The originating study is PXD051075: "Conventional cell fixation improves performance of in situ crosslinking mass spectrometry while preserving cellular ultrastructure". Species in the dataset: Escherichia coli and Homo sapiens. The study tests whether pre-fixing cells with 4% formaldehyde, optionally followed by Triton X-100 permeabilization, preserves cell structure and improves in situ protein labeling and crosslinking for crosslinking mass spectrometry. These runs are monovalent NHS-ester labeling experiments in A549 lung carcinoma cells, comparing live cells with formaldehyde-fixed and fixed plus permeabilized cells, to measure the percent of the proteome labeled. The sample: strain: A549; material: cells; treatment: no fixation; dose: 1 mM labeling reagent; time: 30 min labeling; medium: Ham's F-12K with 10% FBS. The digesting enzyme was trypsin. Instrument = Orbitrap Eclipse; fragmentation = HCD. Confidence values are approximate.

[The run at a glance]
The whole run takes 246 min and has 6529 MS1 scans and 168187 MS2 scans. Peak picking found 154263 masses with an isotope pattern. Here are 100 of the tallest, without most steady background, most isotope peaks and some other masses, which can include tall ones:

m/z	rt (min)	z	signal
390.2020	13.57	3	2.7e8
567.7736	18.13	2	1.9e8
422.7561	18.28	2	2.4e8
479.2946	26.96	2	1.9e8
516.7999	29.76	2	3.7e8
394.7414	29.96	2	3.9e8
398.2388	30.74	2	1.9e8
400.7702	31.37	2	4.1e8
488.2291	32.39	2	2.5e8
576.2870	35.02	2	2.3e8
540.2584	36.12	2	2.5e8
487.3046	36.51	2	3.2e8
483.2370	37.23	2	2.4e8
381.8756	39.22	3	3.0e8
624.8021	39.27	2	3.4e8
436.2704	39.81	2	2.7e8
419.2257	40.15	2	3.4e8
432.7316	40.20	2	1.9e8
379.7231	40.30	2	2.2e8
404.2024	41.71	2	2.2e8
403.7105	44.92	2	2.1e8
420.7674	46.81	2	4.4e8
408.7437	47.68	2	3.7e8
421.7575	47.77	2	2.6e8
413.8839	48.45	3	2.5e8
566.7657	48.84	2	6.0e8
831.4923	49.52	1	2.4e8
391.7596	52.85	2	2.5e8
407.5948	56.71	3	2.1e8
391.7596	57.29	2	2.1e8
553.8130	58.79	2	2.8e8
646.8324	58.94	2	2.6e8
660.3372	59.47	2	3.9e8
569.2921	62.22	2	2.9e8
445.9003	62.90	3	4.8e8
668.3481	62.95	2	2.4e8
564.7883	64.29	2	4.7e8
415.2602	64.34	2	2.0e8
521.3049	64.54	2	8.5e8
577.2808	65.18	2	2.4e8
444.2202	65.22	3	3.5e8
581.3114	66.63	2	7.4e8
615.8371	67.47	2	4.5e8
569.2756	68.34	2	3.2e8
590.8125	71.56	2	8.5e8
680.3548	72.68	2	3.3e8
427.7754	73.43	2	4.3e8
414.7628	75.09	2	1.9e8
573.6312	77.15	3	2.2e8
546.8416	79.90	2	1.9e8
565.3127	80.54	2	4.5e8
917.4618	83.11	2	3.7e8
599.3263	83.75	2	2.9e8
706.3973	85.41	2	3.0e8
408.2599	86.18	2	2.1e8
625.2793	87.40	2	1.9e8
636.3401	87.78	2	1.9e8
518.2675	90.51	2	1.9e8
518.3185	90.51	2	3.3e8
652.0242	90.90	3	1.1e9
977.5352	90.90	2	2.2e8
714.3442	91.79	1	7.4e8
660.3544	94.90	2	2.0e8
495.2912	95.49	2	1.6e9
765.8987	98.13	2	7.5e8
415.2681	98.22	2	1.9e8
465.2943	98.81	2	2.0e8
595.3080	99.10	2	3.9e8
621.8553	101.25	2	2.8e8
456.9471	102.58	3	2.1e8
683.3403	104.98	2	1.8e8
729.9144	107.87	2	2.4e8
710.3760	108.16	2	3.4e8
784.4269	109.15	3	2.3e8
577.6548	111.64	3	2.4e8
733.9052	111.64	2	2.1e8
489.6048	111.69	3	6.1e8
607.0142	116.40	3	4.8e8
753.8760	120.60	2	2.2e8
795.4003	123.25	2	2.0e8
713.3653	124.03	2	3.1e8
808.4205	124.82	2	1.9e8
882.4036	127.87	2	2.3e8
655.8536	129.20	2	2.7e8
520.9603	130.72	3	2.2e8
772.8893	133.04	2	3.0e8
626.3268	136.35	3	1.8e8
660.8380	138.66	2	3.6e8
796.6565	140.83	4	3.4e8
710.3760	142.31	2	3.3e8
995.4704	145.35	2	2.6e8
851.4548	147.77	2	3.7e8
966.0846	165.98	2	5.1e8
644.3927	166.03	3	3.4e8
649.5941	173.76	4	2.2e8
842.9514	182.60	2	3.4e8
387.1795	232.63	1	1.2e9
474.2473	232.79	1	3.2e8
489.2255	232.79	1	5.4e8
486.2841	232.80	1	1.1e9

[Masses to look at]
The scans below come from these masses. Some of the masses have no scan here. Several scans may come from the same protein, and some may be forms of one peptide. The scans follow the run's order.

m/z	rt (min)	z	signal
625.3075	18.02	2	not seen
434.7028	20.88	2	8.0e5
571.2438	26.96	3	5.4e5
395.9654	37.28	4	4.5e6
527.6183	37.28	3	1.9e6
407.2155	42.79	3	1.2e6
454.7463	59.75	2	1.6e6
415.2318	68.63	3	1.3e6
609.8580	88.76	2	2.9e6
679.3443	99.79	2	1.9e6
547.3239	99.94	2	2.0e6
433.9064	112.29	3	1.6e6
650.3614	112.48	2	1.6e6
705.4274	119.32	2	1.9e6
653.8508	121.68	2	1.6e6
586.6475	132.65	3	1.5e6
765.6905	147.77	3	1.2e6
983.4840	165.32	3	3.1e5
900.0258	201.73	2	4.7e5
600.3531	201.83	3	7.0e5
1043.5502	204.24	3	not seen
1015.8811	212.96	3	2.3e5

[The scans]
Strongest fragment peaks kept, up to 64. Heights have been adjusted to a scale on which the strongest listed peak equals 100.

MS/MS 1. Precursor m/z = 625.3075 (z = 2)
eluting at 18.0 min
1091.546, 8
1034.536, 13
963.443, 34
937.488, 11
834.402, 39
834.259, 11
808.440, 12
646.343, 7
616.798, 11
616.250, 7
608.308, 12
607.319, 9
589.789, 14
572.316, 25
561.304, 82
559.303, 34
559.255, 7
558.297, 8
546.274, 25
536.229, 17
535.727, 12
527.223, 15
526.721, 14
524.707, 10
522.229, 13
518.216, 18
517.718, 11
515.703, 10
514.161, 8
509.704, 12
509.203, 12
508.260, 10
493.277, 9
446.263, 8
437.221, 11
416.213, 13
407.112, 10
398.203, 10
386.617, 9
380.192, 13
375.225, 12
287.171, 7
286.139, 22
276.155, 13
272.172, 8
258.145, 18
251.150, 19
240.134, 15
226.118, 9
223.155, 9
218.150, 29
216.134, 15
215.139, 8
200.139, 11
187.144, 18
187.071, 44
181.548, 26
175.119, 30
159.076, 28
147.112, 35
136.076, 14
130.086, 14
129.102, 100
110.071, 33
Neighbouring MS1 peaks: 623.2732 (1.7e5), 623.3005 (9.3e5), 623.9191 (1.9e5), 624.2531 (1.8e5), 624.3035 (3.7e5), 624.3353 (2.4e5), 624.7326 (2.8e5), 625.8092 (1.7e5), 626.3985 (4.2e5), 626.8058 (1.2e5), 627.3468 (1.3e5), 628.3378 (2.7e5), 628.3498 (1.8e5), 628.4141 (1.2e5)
Peak assignments: 129.102 [y1-H2O] | 130.086 [y1-NH3] | 147.112 [y1] | 159.076 [b2] | 258.145 [y2-H2O] | 276.155 [y2] | 287.171 [b3] | 375.225 [y3] | 380.192 [y7-H2O(2+)] | 398.203 [b4-H2O] | 416.213 [b4] | 446.263 [y4] | 546.274 [y10(2+)] | 589.789 [y11(2+)] | 616.798 [precursor-NH3(2+)] | 646.343 [y6] | 834.402 [y8] | 963.443 [y9] | 1091.546 [y10]
Shortlist: {"ASKEGMEAAVEK": "very high"}
Source protein: 5'-3' exoribonuclease 2 (XRN2, Q9H0D6)

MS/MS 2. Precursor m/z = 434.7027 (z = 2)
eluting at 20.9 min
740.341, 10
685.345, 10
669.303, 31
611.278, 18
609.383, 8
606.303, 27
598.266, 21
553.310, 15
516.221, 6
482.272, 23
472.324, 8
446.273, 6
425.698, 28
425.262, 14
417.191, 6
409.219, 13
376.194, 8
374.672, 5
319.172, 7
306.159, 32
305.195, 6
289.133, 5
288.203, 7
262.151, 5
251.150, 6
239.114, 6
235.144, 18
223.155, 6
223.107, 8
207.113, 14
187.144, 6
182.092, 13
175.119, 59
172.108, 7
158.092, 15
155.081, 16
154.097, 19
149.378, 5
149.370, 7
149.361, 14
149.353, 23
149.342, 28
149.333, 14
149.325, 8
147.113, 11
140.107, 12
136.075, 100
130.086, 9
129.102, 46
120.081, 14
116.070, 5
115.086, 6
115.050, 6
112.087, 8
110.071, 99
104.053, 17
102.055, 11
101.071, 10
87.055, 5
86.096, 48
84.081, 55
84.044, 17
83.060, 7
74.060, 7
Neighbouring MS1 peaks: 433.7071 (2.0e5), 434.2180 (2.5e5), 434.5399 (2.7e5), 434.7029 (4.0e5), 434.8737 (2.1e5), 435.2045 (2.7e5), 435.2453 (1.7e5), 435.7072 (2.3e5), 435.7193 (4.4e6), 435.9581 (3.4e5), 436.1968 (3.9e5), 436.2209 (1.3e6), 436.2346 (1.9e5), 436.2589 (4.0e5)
Peak assignments: 84.044 [immonium E-H2O] | 101.071 [a1] | 102.055 [immonium E] | 104.053 [immonium M] | 112.087 [immonium R-NH3] | 136.075 [immonium Y] | 158.092 [y1-NH3] | 172.108 [a2] | 175.119 [y1] | 182.092 [b2-H2O] | 289.133 [y2-NH3] | 306.159 [y2] | 417.191 [y3-H2O] | 425.698 [precursor-H2O(2+)] | 598.266 [y4] | 669.303 [y5] | 740.341 [y6]
Shortlist: {"QAAYEMR": "very high"}
Source protein: 5'-3' exoribonuclease 2 (XRN2, Q9H0D6)
Further peaks fit a co-eluting peptide: RLPDAHSDYAR/3 at m/z 434.22, with 409.219 [y3] | 482.272 [b4] | 553.310 [b5] | 611.278 [y5]

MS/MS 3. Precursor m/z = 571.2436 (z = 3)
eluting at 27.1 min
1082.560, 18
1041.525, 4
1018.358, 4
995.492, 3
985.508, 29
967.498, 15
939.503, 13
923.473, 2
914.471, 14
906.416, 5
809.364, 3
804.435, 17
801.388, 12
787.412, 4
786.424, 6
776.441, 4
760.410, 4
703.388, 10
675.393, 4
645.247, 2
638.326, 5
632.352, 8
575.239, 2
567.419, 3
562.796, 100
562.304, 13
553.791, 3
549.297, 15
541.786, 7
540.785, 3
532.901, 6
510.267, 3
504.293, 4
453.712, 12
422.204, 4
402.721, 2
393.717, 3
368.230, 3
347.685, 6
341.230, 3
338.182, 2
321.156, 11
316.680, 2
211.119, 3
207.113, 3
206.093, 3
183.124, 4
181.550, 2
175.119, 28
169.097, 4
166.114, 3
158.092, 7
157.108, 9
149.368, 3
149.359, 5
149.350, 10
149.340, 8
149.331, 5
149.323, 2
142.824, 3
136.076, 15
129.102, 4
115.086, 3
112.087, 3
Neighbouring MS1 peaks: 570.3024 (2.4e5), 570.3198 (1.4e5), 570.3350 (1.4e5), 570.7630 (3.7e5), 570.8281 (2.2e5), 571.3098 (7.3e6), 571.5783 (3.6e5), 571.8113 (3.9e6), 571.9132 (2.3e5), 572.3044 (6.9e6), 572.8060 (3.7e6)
Peak assignments: 112.087 [immonium R-NH3] | 136.076 [immonium Y] | 157.108 [y1-H2O] | 158.092 [y1-NH3] | 166.114 [y2(2+)] | 175.119 [y1] | 347.685 [y5(2+)] | 532.901 [y12(3+)] | 645.247 [b5] | 1018.358 [b8]
Shortlist: {"DREEDEEDAYERR": "high"}
Source protein: RNA-binding protein 25 (RBM25, P49756)

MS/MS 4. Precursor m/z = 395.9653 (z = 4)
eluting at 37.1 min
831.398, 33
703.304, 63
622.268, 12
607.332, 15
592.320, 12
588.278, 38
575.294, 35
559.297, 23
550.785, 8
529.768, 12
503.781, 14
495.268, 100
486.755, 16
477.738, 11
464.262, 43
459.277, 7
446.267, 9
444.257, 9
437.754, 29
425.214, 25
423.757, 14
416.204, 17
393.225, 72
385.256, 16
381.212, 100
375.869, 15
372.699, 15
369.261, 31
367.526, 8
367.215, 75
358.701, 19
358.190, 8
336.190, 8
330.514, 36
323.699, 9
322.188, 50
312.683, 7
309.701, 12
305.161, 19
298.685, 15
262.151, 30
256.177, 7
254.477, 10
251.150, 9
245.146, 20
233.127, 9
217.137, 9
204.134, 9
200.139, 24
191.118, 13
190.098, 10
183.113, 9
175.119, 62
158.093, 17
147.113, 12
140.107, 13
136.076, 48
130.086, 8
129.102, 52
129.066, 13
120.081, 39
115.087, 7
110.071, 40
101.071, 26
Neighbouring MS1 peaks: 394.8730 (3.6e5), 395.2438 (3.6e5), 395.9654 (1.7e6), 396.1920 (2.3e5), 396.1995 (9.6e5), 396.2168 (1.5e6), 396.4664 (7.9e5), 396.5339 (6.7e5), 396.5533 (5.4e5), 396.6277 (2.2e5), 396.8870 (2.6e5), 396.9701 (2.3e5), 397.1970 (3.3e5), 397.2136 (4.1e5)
Peak assignments: 101.071 [immonium Q] | 110.071 [immonium H] | 120.081 [immonium F] | 158.093 [y1-NH3] | 175.119 [y1] | 251.150 [int HL] | 254.477 [b6(3+)] | 305.161 [y2-NH3] | 312.683 [b5(2+)] | 322.188 [y2] | 330.514 [b8(3+)] | 372.699 [b6-NH3(2+)] | 381.212 [b6(2+)] | 393.225 [y3] | 437.754 [b7(2+)] | 464.262 [y4] | 486.755 [b8-NH3(2+)] | 495.268 [b8(2+)] | 550.785 [b9-NH3(2+)] | 559.297 [b9(2+)] | 575.294 [y5-NH3] | 592.320 [y5] | 607.332 [b5-NH3]
Shortlist: {"DRRPVHLDQAAFR": "very high"}
Source protein: 5'-3' exoribonuclease 2 (XRN2, Q9H0D6)
Further peaks fit a co-eluting peptide: GANLKDYYSR/3 at m/z 396.20, with 129.066 [b2] | 262.151 [y2] | 425.214 [y3] | 588.278 [y4] | 703.304 [y5] | 831.398 [y6]

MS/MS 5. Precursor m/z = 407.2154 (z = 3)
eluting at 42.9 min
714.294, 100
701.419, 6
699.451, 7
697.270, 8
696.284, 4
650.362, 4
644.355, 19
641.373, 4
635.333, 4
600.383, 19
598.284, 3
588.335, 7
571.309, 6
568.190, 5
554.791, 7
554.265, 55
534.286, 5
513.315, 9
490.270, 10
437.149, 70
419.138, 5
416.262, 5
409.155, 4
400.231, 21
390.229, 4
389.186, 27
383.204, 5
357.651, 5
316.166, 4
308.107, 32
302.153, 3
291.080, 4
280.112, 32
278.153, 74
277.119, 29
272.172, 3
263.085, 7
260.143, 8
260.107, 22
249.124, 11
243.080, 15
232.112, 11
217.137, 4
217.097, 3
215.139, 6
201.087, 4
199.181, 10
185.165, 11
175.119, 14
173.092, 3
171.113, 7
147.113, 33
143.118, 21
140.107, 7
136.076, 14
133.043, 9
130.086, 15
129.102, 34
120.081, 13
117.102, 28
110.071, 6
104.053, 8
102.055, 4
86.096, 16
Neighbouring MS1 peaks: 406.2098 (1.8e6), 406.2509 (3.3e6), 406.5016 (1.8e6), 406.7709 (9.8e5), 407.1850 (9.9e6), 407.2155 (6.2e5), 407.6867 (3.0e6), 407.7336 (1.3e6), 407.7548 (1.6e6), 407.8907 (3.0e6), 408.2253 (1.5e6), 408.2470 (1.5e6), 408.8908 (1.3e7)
Peak assignments: 86.096 [immonium L/I] | 110.071 [immonium H] | 171.113 [a2] | 175.119 [y1] | 272.172 [y2] | 383.204 [y3-NH3] | 400.231 [y3] | 513.315 [y4] | 641.373 [y5]
Shortlist: {"TPGWHQLQPR": "high"}
Source protein: Membrane-associated tyrosine- and threonine-specific cdc2-inhibitory kinase (PKMYT1, Q99640)

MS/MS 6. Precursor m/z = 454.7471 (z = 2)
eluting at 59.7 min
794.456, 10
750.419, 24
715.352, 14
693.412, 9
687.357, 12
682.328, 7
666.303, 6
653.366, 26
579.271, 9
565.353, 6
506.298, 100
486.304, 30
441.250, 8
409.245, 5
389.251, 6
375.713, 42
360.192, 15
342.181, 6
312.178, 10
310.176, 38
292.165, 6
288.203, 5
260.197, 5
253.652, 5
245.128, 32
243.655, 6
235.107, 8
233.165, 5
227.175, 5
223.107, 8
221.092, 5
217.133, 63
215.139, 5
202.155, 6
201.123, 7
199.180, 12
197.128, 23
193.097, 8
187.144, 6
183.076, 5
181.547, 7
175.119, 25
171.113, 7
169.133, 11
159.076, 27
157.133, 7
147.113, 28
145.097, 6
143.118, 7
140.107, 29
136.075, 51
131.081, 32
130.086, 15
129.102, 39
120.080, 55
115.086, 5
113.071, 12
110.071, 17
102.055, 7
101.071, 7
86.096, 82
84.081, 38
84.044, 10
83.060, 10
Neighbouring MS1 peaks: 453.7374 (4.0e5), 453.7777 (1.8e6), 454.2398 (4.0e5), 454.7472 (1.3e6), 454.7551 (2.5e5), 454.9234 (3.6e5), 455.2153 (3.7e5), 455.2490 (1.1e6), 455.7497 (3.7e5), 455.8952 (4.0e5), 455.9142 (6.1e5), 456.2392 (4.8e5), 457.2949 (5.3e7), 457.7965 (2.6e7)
Peak assignments: 84.081 [immonium K-NH3] | 120.080 [immonium F] | 129.102 [y1-H2O] | 130.086 [y1-NH3] | 131.081 [a2] | 136.075 [immonium Y] | 147.113 [y1] | 159.076 [b2] | 253.652 [y4(2+)] | 292.165 [y2-H2O] | 310.176 [y2] | 342.181 [int PFP] | 360.192 [int PVY] | 375.713 [y6(2+)] | 409.245 [y3] | 441.250 [int PFPV] | 506.298 [y4] | 653.366 [y5] | 750.419 [y6]
Shortlist: {"ASPFPVYK": "very high"}
Source protein: Contactin-1 (CNTN1, Q12860)

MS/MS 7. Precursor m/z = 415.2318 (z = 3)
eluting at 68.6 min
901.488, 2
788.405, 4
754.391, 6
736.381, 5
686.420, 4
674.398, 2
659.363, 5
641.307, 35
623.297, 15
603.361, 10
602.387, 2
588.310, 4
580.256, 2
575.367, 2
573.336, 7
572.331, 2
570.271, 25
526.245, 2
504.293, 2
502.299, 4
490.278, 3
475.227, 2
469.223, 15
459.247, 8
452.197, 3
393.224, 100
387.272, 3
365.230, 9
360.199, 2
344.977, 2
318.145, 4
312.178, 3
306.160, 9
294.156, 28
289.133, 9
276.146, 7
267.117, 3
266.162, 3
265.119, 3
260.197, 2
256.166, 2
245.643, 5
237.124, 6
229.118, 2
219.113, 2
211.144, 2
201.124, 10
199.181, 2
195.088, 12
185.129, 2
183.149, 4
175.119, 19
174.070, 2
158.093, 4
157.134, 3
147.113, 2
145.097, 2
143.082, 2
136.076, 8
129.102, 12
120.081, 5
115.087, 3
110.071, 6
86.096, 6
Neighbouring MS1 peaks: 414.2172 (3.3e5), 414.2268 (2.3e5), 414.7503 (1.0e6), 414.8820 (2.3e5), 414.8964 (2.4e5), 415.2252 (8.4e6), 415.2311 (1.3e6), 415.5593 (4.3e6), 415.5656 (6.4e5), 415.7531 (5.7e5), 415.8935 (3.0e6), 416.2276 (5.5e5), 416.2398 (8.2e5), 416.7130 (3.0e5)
Peak assignments: 86.096 [immonium L/I] | 110.071 [immonium H] | 120.081 [immonium F] | 158.093 [y1-NH3] | 175.119 [y1] | 211.144 [b2-NH3] | 312.178 [y2] | 393.224 [b7(2+)] | 459.247 [y3] | 572.331 [y4] | 659.363 [y5] | 788.405 [y6] | 901.488 [y7]
Shortlist: {"VKDLESLFHR": "very high"}
Source protein: Lamin-B2 (LMNB2, Q03252)
Further peaks fit a co-eluting peptide: HGVVPLATYMR/3 at m/z 415.23, with 195.088 [b2] | 294.156 [b3] | 306.160 [y2] | 469.223 [y3] | 490.278 [b5] | 570.271 [y4] | 603.361 [b6] | 641.307 [y5] | 674.398 [b7] | 754.391 [y6]

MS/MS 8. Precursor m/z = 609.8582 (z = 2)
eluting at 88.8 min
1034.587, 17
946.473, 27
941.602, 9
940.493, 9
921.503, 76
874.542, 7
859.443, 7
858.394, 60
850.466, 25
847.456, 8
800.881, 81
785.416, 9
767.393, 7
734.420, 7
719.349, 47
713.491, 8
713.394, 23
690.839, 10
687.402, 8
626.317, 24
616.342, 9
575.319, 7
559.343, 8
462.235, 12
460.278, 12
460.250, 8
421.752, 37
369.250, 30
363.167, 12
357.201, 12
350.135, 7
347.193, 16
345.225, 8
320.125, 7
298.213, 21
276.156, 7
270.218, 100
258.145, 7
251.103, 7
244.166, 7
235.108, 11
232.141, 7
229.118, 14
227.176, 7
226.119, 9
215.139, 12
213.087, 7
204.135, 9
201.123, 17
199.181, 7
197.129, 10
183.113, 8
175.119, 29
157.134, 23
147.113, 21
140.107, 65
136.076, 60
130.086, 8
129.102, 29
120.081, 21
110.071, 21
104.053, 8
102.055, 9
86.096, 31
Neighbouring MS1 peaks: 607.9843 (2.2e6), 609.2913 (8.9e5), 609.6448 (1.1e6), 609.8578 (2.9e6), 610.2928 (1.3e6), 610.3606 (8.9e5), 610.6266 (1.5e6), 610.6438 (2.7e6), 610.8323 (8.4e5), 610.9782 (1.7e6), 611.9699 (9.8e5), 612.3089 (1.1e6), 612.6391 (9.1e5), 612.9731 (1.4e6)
Peak assignments: 86.096 [immonium L/I] | 102.055 [immonium E] | 129.102 [y1-H2O] | 130.086 [y1-NH3] | 136.076 [immonium Y] | 147.113 [y1] | 157.134 [a1] | 258.145 [y2-H2O] | 270.218 [a2] | 276.156 [y2] | 298.213 [b2] | 347.193 [y3] | 363.167 [int AYQ] | 369.250 [b3] | 460.278 [y4] | 462.235 [int AYQV] | 559.343 [y5] | 687.402 [y6] | 850.466 [y7] | 921.503 [y8] | 1034.587 [y9]
Shortlist: {"K[Propionyl]LAYQVLAEK": "high"}
Source protein: Condensin complex subunit 3 (NCAPG, Q9BPX3)

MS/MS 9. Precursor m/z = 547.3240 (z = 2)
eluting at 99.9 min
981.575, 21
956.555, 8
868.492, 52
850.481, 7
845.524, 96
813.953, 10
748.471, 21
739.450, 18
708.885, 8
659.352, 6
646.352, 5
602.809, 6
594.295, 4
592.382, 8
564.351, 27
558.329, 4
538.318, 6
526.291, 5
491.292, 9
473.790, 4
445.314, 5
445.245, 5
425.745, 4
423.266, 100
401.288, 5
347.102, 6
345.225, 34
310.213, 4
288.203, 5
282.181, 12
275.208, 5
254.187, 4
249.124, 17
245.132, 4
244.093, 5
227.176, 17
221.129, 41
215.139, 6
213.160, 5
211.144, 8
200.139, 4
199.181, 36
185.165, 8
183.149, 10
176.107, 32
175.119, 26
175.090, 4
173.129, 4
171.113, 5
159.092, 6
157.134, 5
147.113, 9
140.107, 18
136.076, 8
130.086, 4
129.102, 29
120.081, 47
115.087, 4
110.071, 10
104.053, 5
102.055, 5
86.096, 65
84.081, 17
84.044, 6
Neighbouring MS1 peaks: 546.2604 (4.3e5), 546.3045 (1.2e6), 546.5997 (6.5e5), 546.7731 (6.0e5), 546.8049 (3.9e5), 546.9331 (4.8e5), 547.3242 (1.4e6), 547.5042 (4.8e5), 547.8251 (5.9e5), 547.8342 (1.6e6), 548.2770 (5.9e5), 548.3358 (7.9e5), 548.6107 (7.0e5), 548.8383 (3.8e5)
Peak assignments: 86.096 [immonium L/I] | 120.081 [immonium F] | 136.076 [immonium Y] | 175.119 [y1] | 199.181 [int IL-CO] | 221.129 [a2] | 227.176 [int IL] | 249.124 [b2] | 254.187 [int PK[Propionyl]-CO] | 282.181 [int PK[Propionyl]] | 288.203 [y2] | 401.288 [y3] | 423.266 [y6(2+)] | 445.245 [int PK[Propionyl]Y] | 473.790 [y7(2+)] | 538.318 [precursor-H2O(2+)] | 558.329 [int PK[Propionyl]YI] | 564.351 [y4] | 748.471 [y5] | 845.524 [y6]
Shortlist: {"FTPK[Propionyl]YILR": "high"}
Source protein: Lamin-B2 (LMNB2, Q03252)

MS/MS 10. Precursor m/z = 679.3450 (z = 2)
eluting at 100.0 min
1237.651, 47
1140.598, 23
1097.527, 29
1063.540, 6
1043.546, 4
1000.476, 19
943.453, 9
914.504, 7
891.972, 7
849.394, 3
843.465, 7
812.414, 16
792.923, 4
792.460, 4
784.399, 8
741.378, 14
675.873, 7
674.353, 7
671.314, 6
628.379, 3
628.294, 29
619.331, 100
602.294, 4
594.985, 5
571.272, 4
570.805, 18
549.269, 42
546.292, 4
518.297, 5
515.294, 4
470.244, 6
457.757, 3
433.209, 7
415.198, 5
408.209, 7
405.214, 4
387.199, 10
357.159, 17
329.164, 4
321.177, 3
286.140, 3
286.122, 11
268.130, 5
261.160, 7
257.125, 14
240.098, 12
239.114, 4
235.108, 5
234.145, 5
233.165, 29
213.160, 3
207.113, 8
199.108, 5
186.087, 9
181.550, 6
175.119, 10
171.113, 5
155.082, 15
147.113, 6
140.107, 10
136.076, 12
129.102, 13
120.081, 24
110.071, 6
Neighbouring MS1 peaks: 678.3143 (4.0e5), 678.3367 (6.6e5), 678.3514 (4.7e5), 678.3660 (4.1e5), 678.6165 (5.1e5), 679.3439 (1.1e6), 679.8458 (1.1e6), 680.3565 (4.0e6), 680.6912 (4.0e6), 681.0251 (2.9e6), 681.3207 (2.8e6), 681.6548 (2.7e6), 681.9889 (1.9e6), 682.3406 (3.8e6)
Peak assignments: 120.081 [immonium F] | 129.102 [y1-H2O] | 136.076 [immonium Y] | 147.113 [y1] | 233.165 [a2] | 234.145 [y2] | 261.160 [b2] | 286.122 [int PGM] | 321.177 [y3] | 357.159 [int PGMA] | 405.214 [int AIGY] | 408.209 [y4] | 470.244 [int PGMAI] | 549.269 [y11(2+)] | 571.272 [y5] | 628.294 [y6] | 741.378 [y7] | 812.414 [y8] | 943.453 [y9] | 1000.476 [y10] | 1097.527 [y11]
Shortlist: {"FLPGMAIGYSSSK": "very high"}
Source protein: Spermidine synthase (SRM, P19623)

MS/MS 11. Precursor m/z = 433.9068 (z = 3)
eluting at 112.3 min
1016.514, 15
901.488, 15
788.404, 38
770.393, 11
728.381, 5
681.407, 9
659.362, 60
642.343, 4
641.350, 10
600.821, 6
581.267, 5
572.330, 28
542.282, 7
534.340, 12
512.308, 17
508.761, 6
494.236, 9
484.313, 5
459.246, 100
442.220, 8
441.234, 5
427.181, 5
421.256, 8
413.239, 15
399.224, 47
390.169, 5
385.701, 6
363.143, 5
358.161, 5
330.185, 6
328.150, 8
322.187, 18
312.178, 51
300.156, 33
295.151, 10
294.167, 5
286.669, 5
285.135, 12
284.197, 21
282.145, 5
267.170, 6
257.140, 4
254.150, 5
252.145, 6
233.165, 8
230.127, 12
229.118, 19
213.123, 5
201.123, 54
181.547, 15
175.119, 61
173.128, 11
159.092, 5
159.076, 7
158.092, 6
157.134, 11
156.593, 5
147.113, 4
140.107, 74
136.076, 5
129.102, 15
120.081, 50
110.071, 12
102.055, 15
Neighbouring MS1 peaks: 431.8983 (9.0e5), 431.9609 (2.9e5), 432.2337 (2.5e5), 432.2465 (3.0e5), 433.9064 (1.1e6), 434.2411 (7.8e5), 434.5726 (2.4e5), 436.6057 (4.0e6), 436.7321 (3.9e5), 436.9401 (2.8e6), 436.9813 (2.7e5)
Compared with scan 7, the neutral mass is about 56.03 Da heavier. Recurring here: that scan's y1, y2, y3, y4, y5, y6 and y7.
Peak assignments: 102.055 [immonium E] | 110.071 [immonium H] | 120.081 [immonium F] | 156.593 [y2(2+)] | 158.092 [y1-NH3] | 173.128 [int SL-CO] | 175.119 [y1] | 201.123 [int SL] | 229.118 [int DL] | 230.127 [y3(2+)] | 257.140 [int FH-CO] | 267.170 [b2-NH3] | 284.197 [b2] | 285.135 [int FH] | 286.669 [y4(2+)] | 294.167 [y2-H2O] | 295.151 [y2-NH3] | 300.156 [int K[Propionyl]D] | 312.178 [y2] | 330.185 [y5(2+)] | 358.161 [int DLE] | 385.701 [y6-H2O(2+)] | 399.224 [b3] | 413.239 [int K[Propionyl]DL] | 441.234 [y3-H2O] | 442.220 [y3-NH3] | 459.246 [y3] | 484.313 [a4] | 508.761 [y8(2+)] | 512.308 [b4] | 542.282 [int K[Propionyl]DLE] | 572.330 [y4] | 600.821 [y9(2+)] | 641.350 [b5] | 659.362 [y5] | 728.381 [b6] | 770.393 [y6-H2O] | 788.404 [y6] | 901.488 [y7] | 1016.514 [y8]
Shortlist: {"VK[Propionyl]DLESLFHR": "high"}
Source protein: Lamin-B2 (LMNB2, Q03252)

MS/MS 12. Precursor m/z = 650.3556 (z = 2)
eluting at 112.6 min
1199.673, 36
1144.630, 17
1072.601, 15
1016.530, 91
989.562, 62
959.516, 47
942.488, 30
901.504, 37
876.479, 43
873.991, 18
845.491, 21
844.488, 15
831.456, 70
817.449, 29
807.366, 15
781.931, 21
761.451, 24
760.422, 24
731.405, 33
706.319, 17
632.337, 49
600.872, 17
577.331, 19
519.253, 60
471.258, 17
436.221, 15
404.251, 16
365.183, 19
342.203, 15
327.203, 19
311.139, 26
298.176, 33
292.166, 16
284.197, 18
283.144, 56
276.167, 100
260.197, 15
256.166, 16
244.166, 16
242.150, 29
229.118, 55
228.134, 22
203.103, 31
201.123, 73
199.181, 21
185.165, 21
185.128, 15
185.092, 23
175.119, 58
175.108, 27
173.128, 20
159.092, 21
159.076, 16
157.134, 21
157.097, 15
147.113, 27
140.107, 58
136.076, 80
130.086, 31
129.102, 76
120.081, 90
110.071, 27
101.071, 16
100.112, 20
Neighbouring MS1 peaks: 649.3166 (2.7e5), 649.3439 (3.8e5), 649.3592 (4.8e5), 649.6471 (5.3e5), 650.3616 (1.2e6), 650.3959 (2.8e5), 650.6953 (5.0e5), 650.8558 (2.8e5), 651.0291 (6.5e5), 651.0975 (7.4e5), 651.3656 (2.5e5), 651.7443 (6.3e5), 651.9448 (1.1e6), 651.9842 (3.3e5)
Peak assignments: no assignments
Shortlist: no reliable match

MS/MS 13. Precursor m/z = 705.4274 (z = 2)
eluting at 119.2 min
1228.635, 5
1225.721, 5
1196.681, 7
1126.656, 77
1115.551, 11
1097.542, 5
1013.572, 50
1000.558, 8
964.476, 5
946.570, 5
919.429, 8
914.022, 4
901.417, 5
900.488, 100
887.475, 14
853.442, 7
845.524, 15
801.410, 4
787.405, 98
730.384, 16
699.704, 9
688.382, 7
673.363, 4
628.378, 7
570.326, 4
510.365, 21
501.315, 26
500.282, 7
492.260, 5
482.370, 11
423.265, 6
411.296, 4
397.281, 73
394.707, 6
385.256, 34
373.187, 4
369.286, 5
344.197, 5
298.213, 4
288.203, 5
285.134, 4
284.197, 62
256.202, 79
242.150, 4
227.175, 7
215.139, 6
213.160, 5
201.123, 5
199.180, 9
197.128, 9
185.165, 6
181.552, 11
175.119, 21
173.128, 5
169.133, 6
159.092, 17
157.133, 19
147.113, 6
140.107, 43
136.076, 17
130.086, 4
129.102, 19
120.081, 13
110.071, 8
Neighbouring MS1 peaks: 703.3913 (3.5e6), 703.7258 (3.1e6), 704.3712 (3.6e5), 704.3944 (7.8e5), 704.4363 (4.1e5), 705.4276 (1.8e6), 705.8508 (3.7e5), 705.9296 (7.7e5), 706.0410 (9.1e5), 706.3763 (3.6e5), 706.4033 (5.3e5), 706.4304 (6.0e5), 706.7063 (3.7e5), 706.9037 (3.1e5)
Peak assignments: 157.133 [a1] | 175.119 [y1] | 185.165 [int VL-CO] | 199.180 [int LI-CO] | 213.160 [int VL] | 227.175 [int LI] | 256.202 [a2] | 284.197 [b2] | 288.203 [y2] | 369.286 [a3] | 397.281 [b3] | 482.370 [a4] | 501.315 [y5] | 510.365 [b4] | 673.363 [y7] | 730.384 [y8] | 787.405 [y9] | 900.488 [y10] | 1013.572 [y11] | 1126.656 [y12] | 1225.721 [y13]
Shortlist: {"K[Propionyl]VLIIGGGDGGVLR": "high"}
Source protein: Spermidine synthase (SRM, P19623)

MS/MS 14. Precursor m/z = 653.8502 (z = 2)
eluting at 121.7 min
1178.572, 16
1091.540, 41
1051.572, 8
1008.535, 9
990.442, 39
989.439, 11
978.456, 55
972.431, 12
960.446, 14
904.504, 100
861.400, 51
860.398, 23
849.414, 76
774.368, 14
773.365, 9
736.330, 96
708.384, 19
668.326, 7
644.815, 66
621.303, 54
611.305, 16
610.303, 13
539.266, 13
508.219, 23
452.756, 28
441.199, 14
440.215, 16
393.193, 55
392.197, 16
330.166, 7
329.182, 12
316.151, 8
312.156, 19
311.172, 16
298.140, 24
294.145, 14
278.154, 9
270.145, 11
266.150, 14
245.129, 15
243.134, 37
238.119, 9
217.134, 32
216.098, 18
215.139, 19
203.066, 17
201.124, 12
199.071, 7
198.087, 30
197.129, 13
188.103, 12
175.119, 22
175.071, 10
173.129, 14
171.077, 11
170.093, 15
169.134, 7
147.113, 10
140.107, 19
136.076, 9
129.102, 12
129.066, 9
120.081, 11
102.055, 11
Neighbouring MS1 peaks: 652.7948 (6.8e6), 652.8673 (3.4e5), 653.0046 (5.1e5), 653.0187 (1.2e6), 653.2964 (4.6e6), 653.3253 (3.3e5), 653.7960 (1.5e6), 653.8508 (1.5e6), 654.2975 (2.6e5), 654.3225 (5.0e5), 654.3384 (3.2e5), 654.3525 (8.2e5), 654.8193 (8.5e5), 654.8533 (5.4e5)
Peak assignments: 120.081 [immonium F] | 136.076 [immonium Y] | 175.119 [y1] | 238.119 [b3-H2O] | 452.756 [y6(2+)] | 708.384 [y4] | 904.504 [y6] | 1051.572 [y7]
Shortlist: {"ASPFPVYK[Propionyl]WR": "low"}
Source protein: Contactin-1 (CNTN1, Q12860), if the peptide is right

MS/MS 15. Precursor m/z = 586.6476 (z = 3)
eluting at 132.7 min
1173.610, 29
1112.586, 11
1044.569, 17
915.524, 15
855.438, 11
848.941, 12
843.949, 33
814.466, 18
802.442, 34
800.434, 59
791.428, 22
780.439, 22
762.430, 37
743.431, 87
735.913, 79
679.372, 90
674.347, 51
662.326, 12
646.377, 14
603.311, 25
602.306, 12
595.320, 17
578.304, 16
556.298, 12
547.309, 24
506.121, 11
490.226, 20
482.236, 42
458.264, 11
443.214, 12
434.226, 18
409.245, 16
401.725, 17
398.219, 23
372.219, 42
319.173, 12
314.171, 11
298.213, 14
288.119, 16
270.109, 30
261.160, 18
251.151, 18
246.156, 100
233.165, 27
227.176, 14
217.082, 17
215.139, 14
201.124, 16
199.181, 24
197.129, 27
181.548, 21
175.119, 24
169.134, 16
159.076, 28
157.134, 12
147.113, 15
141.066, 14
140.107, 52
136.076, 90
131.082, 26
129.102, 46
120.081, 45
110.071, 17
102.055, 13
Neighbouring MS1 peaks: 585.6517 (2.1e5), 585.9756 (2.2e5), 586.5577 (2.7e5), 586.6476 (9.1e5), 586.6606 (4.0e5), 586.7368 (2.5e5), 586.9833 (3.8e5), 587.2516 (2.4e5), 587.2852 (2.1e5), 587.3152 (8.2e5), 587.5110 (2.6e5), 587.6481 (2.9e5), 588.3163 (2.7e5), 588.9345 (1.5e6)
Peak assignments: 102.055 [immonium E] | 131.082 [a2] | 141.066 [b2-H2O] | 159.076 [b2] | 175.119 [y1] | 217.082 [int SE] | 246.156 [y2] | 270.109 [b3-H2O] | 288.119 [b3] | 298.213 [int LK[Propionyl]] | 314.171 [int K[Propionyl]E] | 401.725 [y7(2+)] | 443.214 [int K[Propionyl]EE] | 458.264 [y8(2+)] | 490.226 [y4] | 556.298 [int ELK[Propionyl]E] | 578.304 [y10-H2O(2+)] | 603.311 [y5] | 674.347 [y6] | 679.372 [y11(2+)] | 735.913 [y12(2+)] | 791.428 [y13-H2O(2+)] | 800.434 [y13(2+)] | 802.442 [y7] | 843.949 [y14(2+)] | 915.524 [y8] | 1044.569 [y9] | 1173.610 [y10]
Shortlist: {"ASELK[Propionyl]EEIKALEDAR": "high"}
Source protein: Condensin complex subunit 3 (NCAPG, Q9BPX3)

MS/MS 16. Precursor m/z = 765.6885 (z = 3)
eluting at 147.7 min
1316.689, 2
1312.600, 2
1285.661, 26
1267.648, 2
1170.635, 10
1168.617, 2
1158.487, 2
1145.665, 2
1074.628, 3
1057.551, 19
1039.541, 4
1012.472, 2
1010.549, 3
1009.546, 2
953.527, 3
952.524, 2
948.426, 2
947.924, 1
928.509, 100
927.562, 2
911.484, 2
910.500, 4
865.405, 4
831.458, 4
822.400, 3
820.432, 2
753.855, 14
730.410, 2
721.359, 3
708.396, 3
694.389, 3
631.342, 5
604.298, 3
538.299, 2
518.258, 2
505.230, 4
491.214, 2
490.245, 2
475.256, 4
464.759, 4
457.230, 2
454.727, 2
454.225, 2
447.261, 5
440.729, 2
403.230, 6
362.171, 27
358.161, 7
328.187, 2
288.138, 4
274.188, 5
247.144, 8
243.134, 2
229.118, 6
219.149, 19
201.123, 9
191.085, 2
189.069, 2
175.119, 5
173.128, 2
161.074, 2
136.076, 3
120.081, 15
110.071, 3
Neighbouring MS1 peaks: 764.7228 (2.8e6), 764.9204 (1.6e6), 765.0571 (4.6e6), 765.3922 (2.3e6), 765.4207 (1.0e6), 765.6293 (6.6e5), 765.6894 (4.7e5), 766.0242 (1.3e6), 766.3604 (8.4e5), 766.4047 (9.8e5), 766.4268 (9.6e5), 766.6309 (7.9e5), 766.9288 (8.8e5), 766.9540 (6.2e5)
Peak assignments: 110.071 [immonium H] | 120.081 [immonium F] | 136.076 [immonium Y] | 161.074 [a2] | 175.119 [y1] | 189.069 [b2] | 288.138 [b3] | 538.299 [y4] | 753.855 [y12(2+)] | 865.405 [y7] | 947.924 [y15(2+)] | 948.426 [y15(2+) iso1] | 1012.472 [y8] | 1312.600 [y10]
Shortlist: {"GMVLLC[Carbamidomethyl]DPPYHFPDDLSYR": "high"}
Source protein: Contactin-1 (CNTN1, Q12860)

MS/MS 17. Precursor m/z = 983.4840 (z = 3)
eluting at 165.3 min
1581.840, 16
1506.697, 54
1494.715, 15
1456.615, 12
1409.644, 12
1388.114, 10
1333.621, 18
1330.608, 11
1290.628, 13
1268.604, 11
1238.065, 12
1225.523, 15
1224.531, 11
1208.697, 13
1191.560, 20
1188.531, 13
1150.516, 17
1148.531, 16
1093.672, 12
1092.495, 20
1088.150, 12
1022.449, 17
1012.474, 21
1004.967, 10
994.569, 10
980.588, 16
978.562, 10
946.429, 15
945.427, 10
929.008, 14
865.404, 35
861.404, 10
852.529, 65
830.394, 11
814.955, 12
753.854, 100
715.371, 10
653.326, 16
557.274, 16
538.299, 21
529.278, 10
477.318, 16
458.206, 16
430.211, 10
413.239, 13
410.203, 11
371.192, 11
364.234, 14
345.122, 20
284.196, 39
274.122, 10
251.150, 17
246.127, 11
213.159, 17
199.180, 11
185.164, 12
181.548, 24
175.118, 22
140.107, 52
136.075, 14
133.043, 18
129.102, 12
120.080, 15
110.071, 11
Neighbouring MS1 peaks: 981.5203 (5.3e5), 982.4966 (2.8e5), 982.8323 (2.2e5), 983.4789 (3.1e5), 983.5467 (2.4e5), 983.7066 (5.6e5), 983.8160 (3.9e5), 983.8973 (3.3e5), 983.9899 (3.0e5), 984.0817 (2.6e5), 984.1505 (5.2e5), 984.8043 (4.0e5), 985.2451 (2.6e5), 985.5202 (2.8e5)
Peak assignments: 110.071 [immonium H] | 120.080 [immonium F] | 133.043 [immonium C(cam)] | 136.075 [immonium Y] | 175.118 [y1] | 284.196 [b2] | 371.192 [int K[Propionyl]EG] | 413.239 [b3] | 430.211 [int GK[Propionyl]GM] | 538.299 [y4] | 653.326 [y5] | 753.854 [y12(2+)] | 865.404 [y7] | 1012.474 [y8] | 1268.604 [y21(2+)] | 1409.644 [y11] | 1506.697 [y12]
Shortlist: {"VK[Propionyl]EGK[Propionyl]GMVLLC[Carbamidomethyl]DPPYHFPDDLSYR": "low"}
Source protein: Contactin-1 (CNTN1, Q12860), if the peptide is right

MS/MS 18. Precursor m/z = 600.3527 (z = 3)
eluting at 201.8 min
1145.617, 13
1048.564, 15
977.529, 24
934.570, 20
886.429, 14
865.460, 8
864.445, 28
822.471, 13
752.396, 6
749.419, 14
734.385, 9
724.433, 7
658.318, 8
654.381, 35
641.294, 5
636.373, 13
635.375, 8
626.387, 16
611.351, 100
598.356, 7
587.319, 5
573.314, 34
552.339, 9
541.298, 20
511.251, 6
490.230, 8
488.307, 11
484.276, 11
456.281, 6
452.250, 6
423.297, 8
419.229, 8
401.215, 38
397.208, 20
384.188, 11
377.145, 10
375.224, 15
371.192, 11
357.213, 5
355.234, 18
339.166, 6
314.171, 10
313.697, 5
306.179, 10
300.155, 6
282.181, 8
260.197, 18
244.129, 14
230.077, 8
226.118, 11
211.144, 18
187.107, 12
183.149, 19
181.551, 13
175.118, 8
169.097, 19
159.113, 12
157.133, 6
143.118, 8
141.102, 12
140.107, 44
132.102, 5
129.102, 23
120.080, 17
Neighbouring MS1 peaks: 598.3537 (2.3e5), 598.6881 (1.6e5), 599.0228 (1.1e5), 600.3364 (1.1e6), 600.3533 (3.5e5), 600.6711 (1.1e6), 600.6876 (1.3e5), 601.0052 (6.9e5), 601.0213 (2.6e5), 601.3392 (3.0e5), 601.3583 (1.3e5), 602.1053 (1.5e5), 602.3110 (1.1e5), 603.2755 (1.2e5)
Peak assignments: 120.080 [immonium F] | 159.113 [a2] | 169.097 [b2-H2O] | 175.118 [y1] | 187.107 [b2] | 306.179 [y5(2+)] | 384.188 [y3-NH3] | 401.215 [y3] | 419.229 [int FSK[Propionyl]] | 587.319 [b5-H2O] | 611.351 [y5] | 724.433 [y6] | 734.385 [b6-H2O] | 752.396 [b6] | 934.570 [y8]
Shortlist: {"SVFSK[Propionyl]FIPLIPIPER": "high"}
Source protein: Contactin-1 (CNTN1, Q12860)

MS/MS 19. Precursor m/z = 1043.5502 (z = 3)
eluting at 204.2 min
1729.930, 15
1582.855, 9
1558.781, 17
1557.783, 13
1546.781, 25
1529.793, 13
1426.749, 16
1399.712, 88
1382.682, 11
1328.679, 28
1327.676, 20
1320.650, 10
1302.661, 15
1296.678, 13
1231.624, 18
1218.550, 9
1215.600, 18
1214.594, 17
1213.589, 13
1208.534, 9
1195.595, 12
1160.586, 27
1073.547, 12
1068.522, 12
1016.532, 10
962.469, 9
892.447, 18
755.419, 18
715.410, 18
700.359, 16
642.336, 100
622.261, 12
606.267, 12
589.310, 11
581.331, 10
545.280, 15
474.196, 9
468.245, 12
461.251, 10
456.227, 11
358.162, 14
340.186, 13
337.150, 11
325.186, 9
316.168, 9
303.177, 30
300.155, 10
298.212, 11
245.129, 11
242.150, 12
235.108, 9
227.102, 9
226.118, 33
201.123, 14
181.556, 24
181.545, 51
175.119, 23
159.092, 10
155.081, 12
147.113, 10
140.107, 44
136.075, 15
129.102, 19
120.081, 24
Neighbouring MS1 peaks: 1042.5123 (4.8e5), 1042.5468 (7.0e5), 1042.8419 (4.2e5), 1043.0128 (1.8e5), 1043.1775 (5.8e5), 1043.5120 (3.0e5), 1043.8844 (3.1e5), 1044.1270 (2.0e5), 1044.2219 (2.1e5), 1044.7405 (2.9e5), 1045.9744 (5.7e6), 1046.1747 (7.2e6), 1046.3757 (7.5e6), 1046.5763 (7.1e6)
Peak assignments: 120.081 [immonium F] | 159.092 [immonium W] | 175.119 [y1] | 242.150 [int QL] | 245.129 [int PF] | 316.168 [int FPA] | 325.186 [b3-H2O] | 340.186 [int PLE] | 468.245 [int PLEQ] | 545.280 [y4] | 581.331 [int PLEQL] | 642.336 [y5] | 700.359 [y13(2+)] | 715.410 [b6] | 755.419 [y6] | 1016.532 [y8] | 1073.547 [y9] | 1160.586 [y10] | 1214.594 [y11-NH3] | 1215.600 [y11-NH3 iso1] | 1231.624 [y11] | 1302.661 [y12] | 1382.682 [y13-NH3] | 1399.712 [y13] | 1546.781 [y14] | 1582.855 [b14] | 1729.930 [b15]
Shortlist: {"GTK[Propionyl]PFKPLEQLMGVFPAASGNFLPPSWR": "very low", "GTKPFK[Propionyl]PLEQLMGVFPAASGNFLPPSWR": "very low"}
Positional isomers that this scan does not fully resolve.
Source protein: 5'-3' exoribonuclease 2 (XRN2, Q9H0D6), if the peptide is right

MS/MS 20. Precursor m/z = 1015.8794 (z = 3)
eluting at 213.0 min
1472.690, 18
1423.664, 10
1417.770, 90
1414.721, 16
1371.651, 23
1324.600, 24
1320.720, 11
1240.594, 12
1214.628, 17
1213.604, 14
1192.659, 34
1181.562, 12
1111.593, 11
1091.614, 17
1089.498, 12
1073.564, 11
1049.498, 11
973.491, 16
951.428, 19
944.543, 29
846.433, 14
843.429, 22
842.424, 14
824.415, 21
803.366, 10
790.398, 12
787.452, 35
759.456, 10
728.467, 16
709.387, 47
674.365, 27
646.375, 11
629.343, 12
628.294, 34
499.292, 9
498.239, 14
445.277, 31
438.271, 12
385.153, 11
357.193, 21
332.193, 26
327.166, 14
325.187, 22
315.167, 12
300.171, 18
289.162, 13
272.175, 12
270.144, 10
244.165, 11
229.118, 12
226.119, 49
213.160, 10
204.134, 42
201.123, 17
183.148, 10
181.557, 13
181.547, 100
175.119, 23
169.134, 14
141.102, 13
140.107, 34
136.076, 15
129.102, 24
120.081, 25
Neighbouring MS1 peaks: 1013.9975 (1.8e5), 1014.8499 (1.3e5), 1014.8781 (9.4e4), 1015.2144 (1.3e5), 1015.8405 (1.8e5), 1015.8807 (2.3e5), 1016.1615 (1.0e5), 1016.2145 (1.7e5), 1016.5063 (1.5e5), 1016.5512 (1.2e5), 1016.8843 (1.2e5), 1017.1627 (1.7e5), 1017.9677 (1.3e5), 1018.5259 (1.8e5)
Peak assignments: 120.081 [immonium F] | 129.102 [y1-H2O] | 204.134 [y2] | 272.175 [a2] | 300.171 [b2] | 315.167 [y3-NH3] | 325.187 [int PQV] | 327.166 [int TPQ] | 332.193 [y3] | 357.193 [b3] | 438.271 [int LPQV] | 445.277 [y4] | 628.294 [int PQVSTD] | 646.375 [a6] | 674.365 [b6] | 709.387 [y12(2+)] | 728.467 [y6] | 759.456 [a7] | 787.452 [b7] | 944.543 [y8] | 1091.614 [y9] | 1192.659 [y10] | 1320.720 [y11] | 1417.770 [y12]
Shortlist: {"IWGLGFLPQVSTDLTPQTFSEK[Propionyl]VLQGK": "high"}
Source protein: DnaJ homolog subfamily C member 10 (DNAJC10, Q8IXB1)

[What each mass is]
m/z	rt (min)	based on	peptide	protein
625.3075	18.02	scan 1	ASKEGMEAAVEK	XRN2
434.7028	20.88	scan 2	QAAYEMR	XRN2
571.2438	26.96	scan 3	DREEDEEDAYERR	RBM25
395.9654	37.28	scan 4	DRRPVHLDQAAFR	XRN2
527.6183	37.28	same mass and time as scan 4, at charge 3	DRRPVHLDQAAFR	XRN2
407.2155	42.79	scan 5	TPGWHQLQPR	PKMYT1
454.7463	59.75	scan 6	ASPFPVYK	CNTN1
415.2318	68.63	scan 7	VKDLESLFHR	LMNB2
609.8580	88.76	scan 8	K[Propionyl]LAYQVLAEK	NCAPG
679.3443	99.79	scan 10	FLPGMAIGYSSSK	SRM
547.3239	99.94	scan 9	FTPK[Propionyl]YILR	LMNB2
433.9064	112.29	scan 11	VK[Propionyl]DLESLFHR	LMNB2
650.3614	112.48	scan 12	unknown	-
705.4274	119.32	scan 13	K[Propionyl]VLIIGGGDGGVLR	SRM
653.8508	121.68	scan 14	ASPFPVYK[Propionyl]WR (only a guess)	CNTN1, if the peptide is right
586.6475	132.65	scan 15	ASELK[Propionyl]EEIKALEDAR	NCAPG
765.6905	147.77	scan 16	GMVLLC[Carbamidomethyl]DPPYHFPDDLSYR	CNTN1
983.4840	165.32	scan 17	VK[Propionyl]EGK[Propionyl]GMVLLC[Carbamidomethyl]DPPYHFPDDLSYR (only a guess)	CNTN1, if the peptide is right
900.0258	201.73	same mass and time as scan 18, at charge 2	SVFSK[Propionyl]FIPLIPIPER	CNTN1
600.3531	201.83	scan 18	SVFSK[Propionyl]FIPLIPIPER	CNTN1
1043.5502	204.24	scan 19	GTK[Propionyl]PFKPLEQLMGVFPAASGNFLPPSWR (only a guess)	XRN2, if the peptide is right
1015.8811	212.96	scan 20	IWGLGFLPQVSTDLTPQTFSEK[Propionyl]VLQGK	DNAJC10

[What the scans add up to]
- Scans 1, 2 and 4: 3 peptides of 5'-3' exoribonuclease 2 (XRN2, Q9H0D6). These scans cover residues 121-132, 459-465 and 804-816 of its 950 residues. Scan 19 may belong here too.
- Scans 6, 16 and 18: 3 peptides of Contactin-1 (CNTN1, Q12860). These scans cover residues 69-76, 153-171 and 221-235 of its 1018 residues. Scans 14 and 17 may belong here too.
- Scans 7, 9 and 11: 2 peptides of Lamin-B2 (LMNB2, Q03252). These scans cover residues 149-158 and 517-524 of its 620 residues.
- Scans 8 and 15: 2 peptides of Condensin complex subunit 3 (NCAPG, Q9BPX3). These scans cover residues 226-235 and 518-532 of its 1015 residues.
- Scans 10 and 13: 2 peptides of Spermidine synthase (SRM, P19623). These scans cover residues 96-109 and 136-148 of its 302 residues.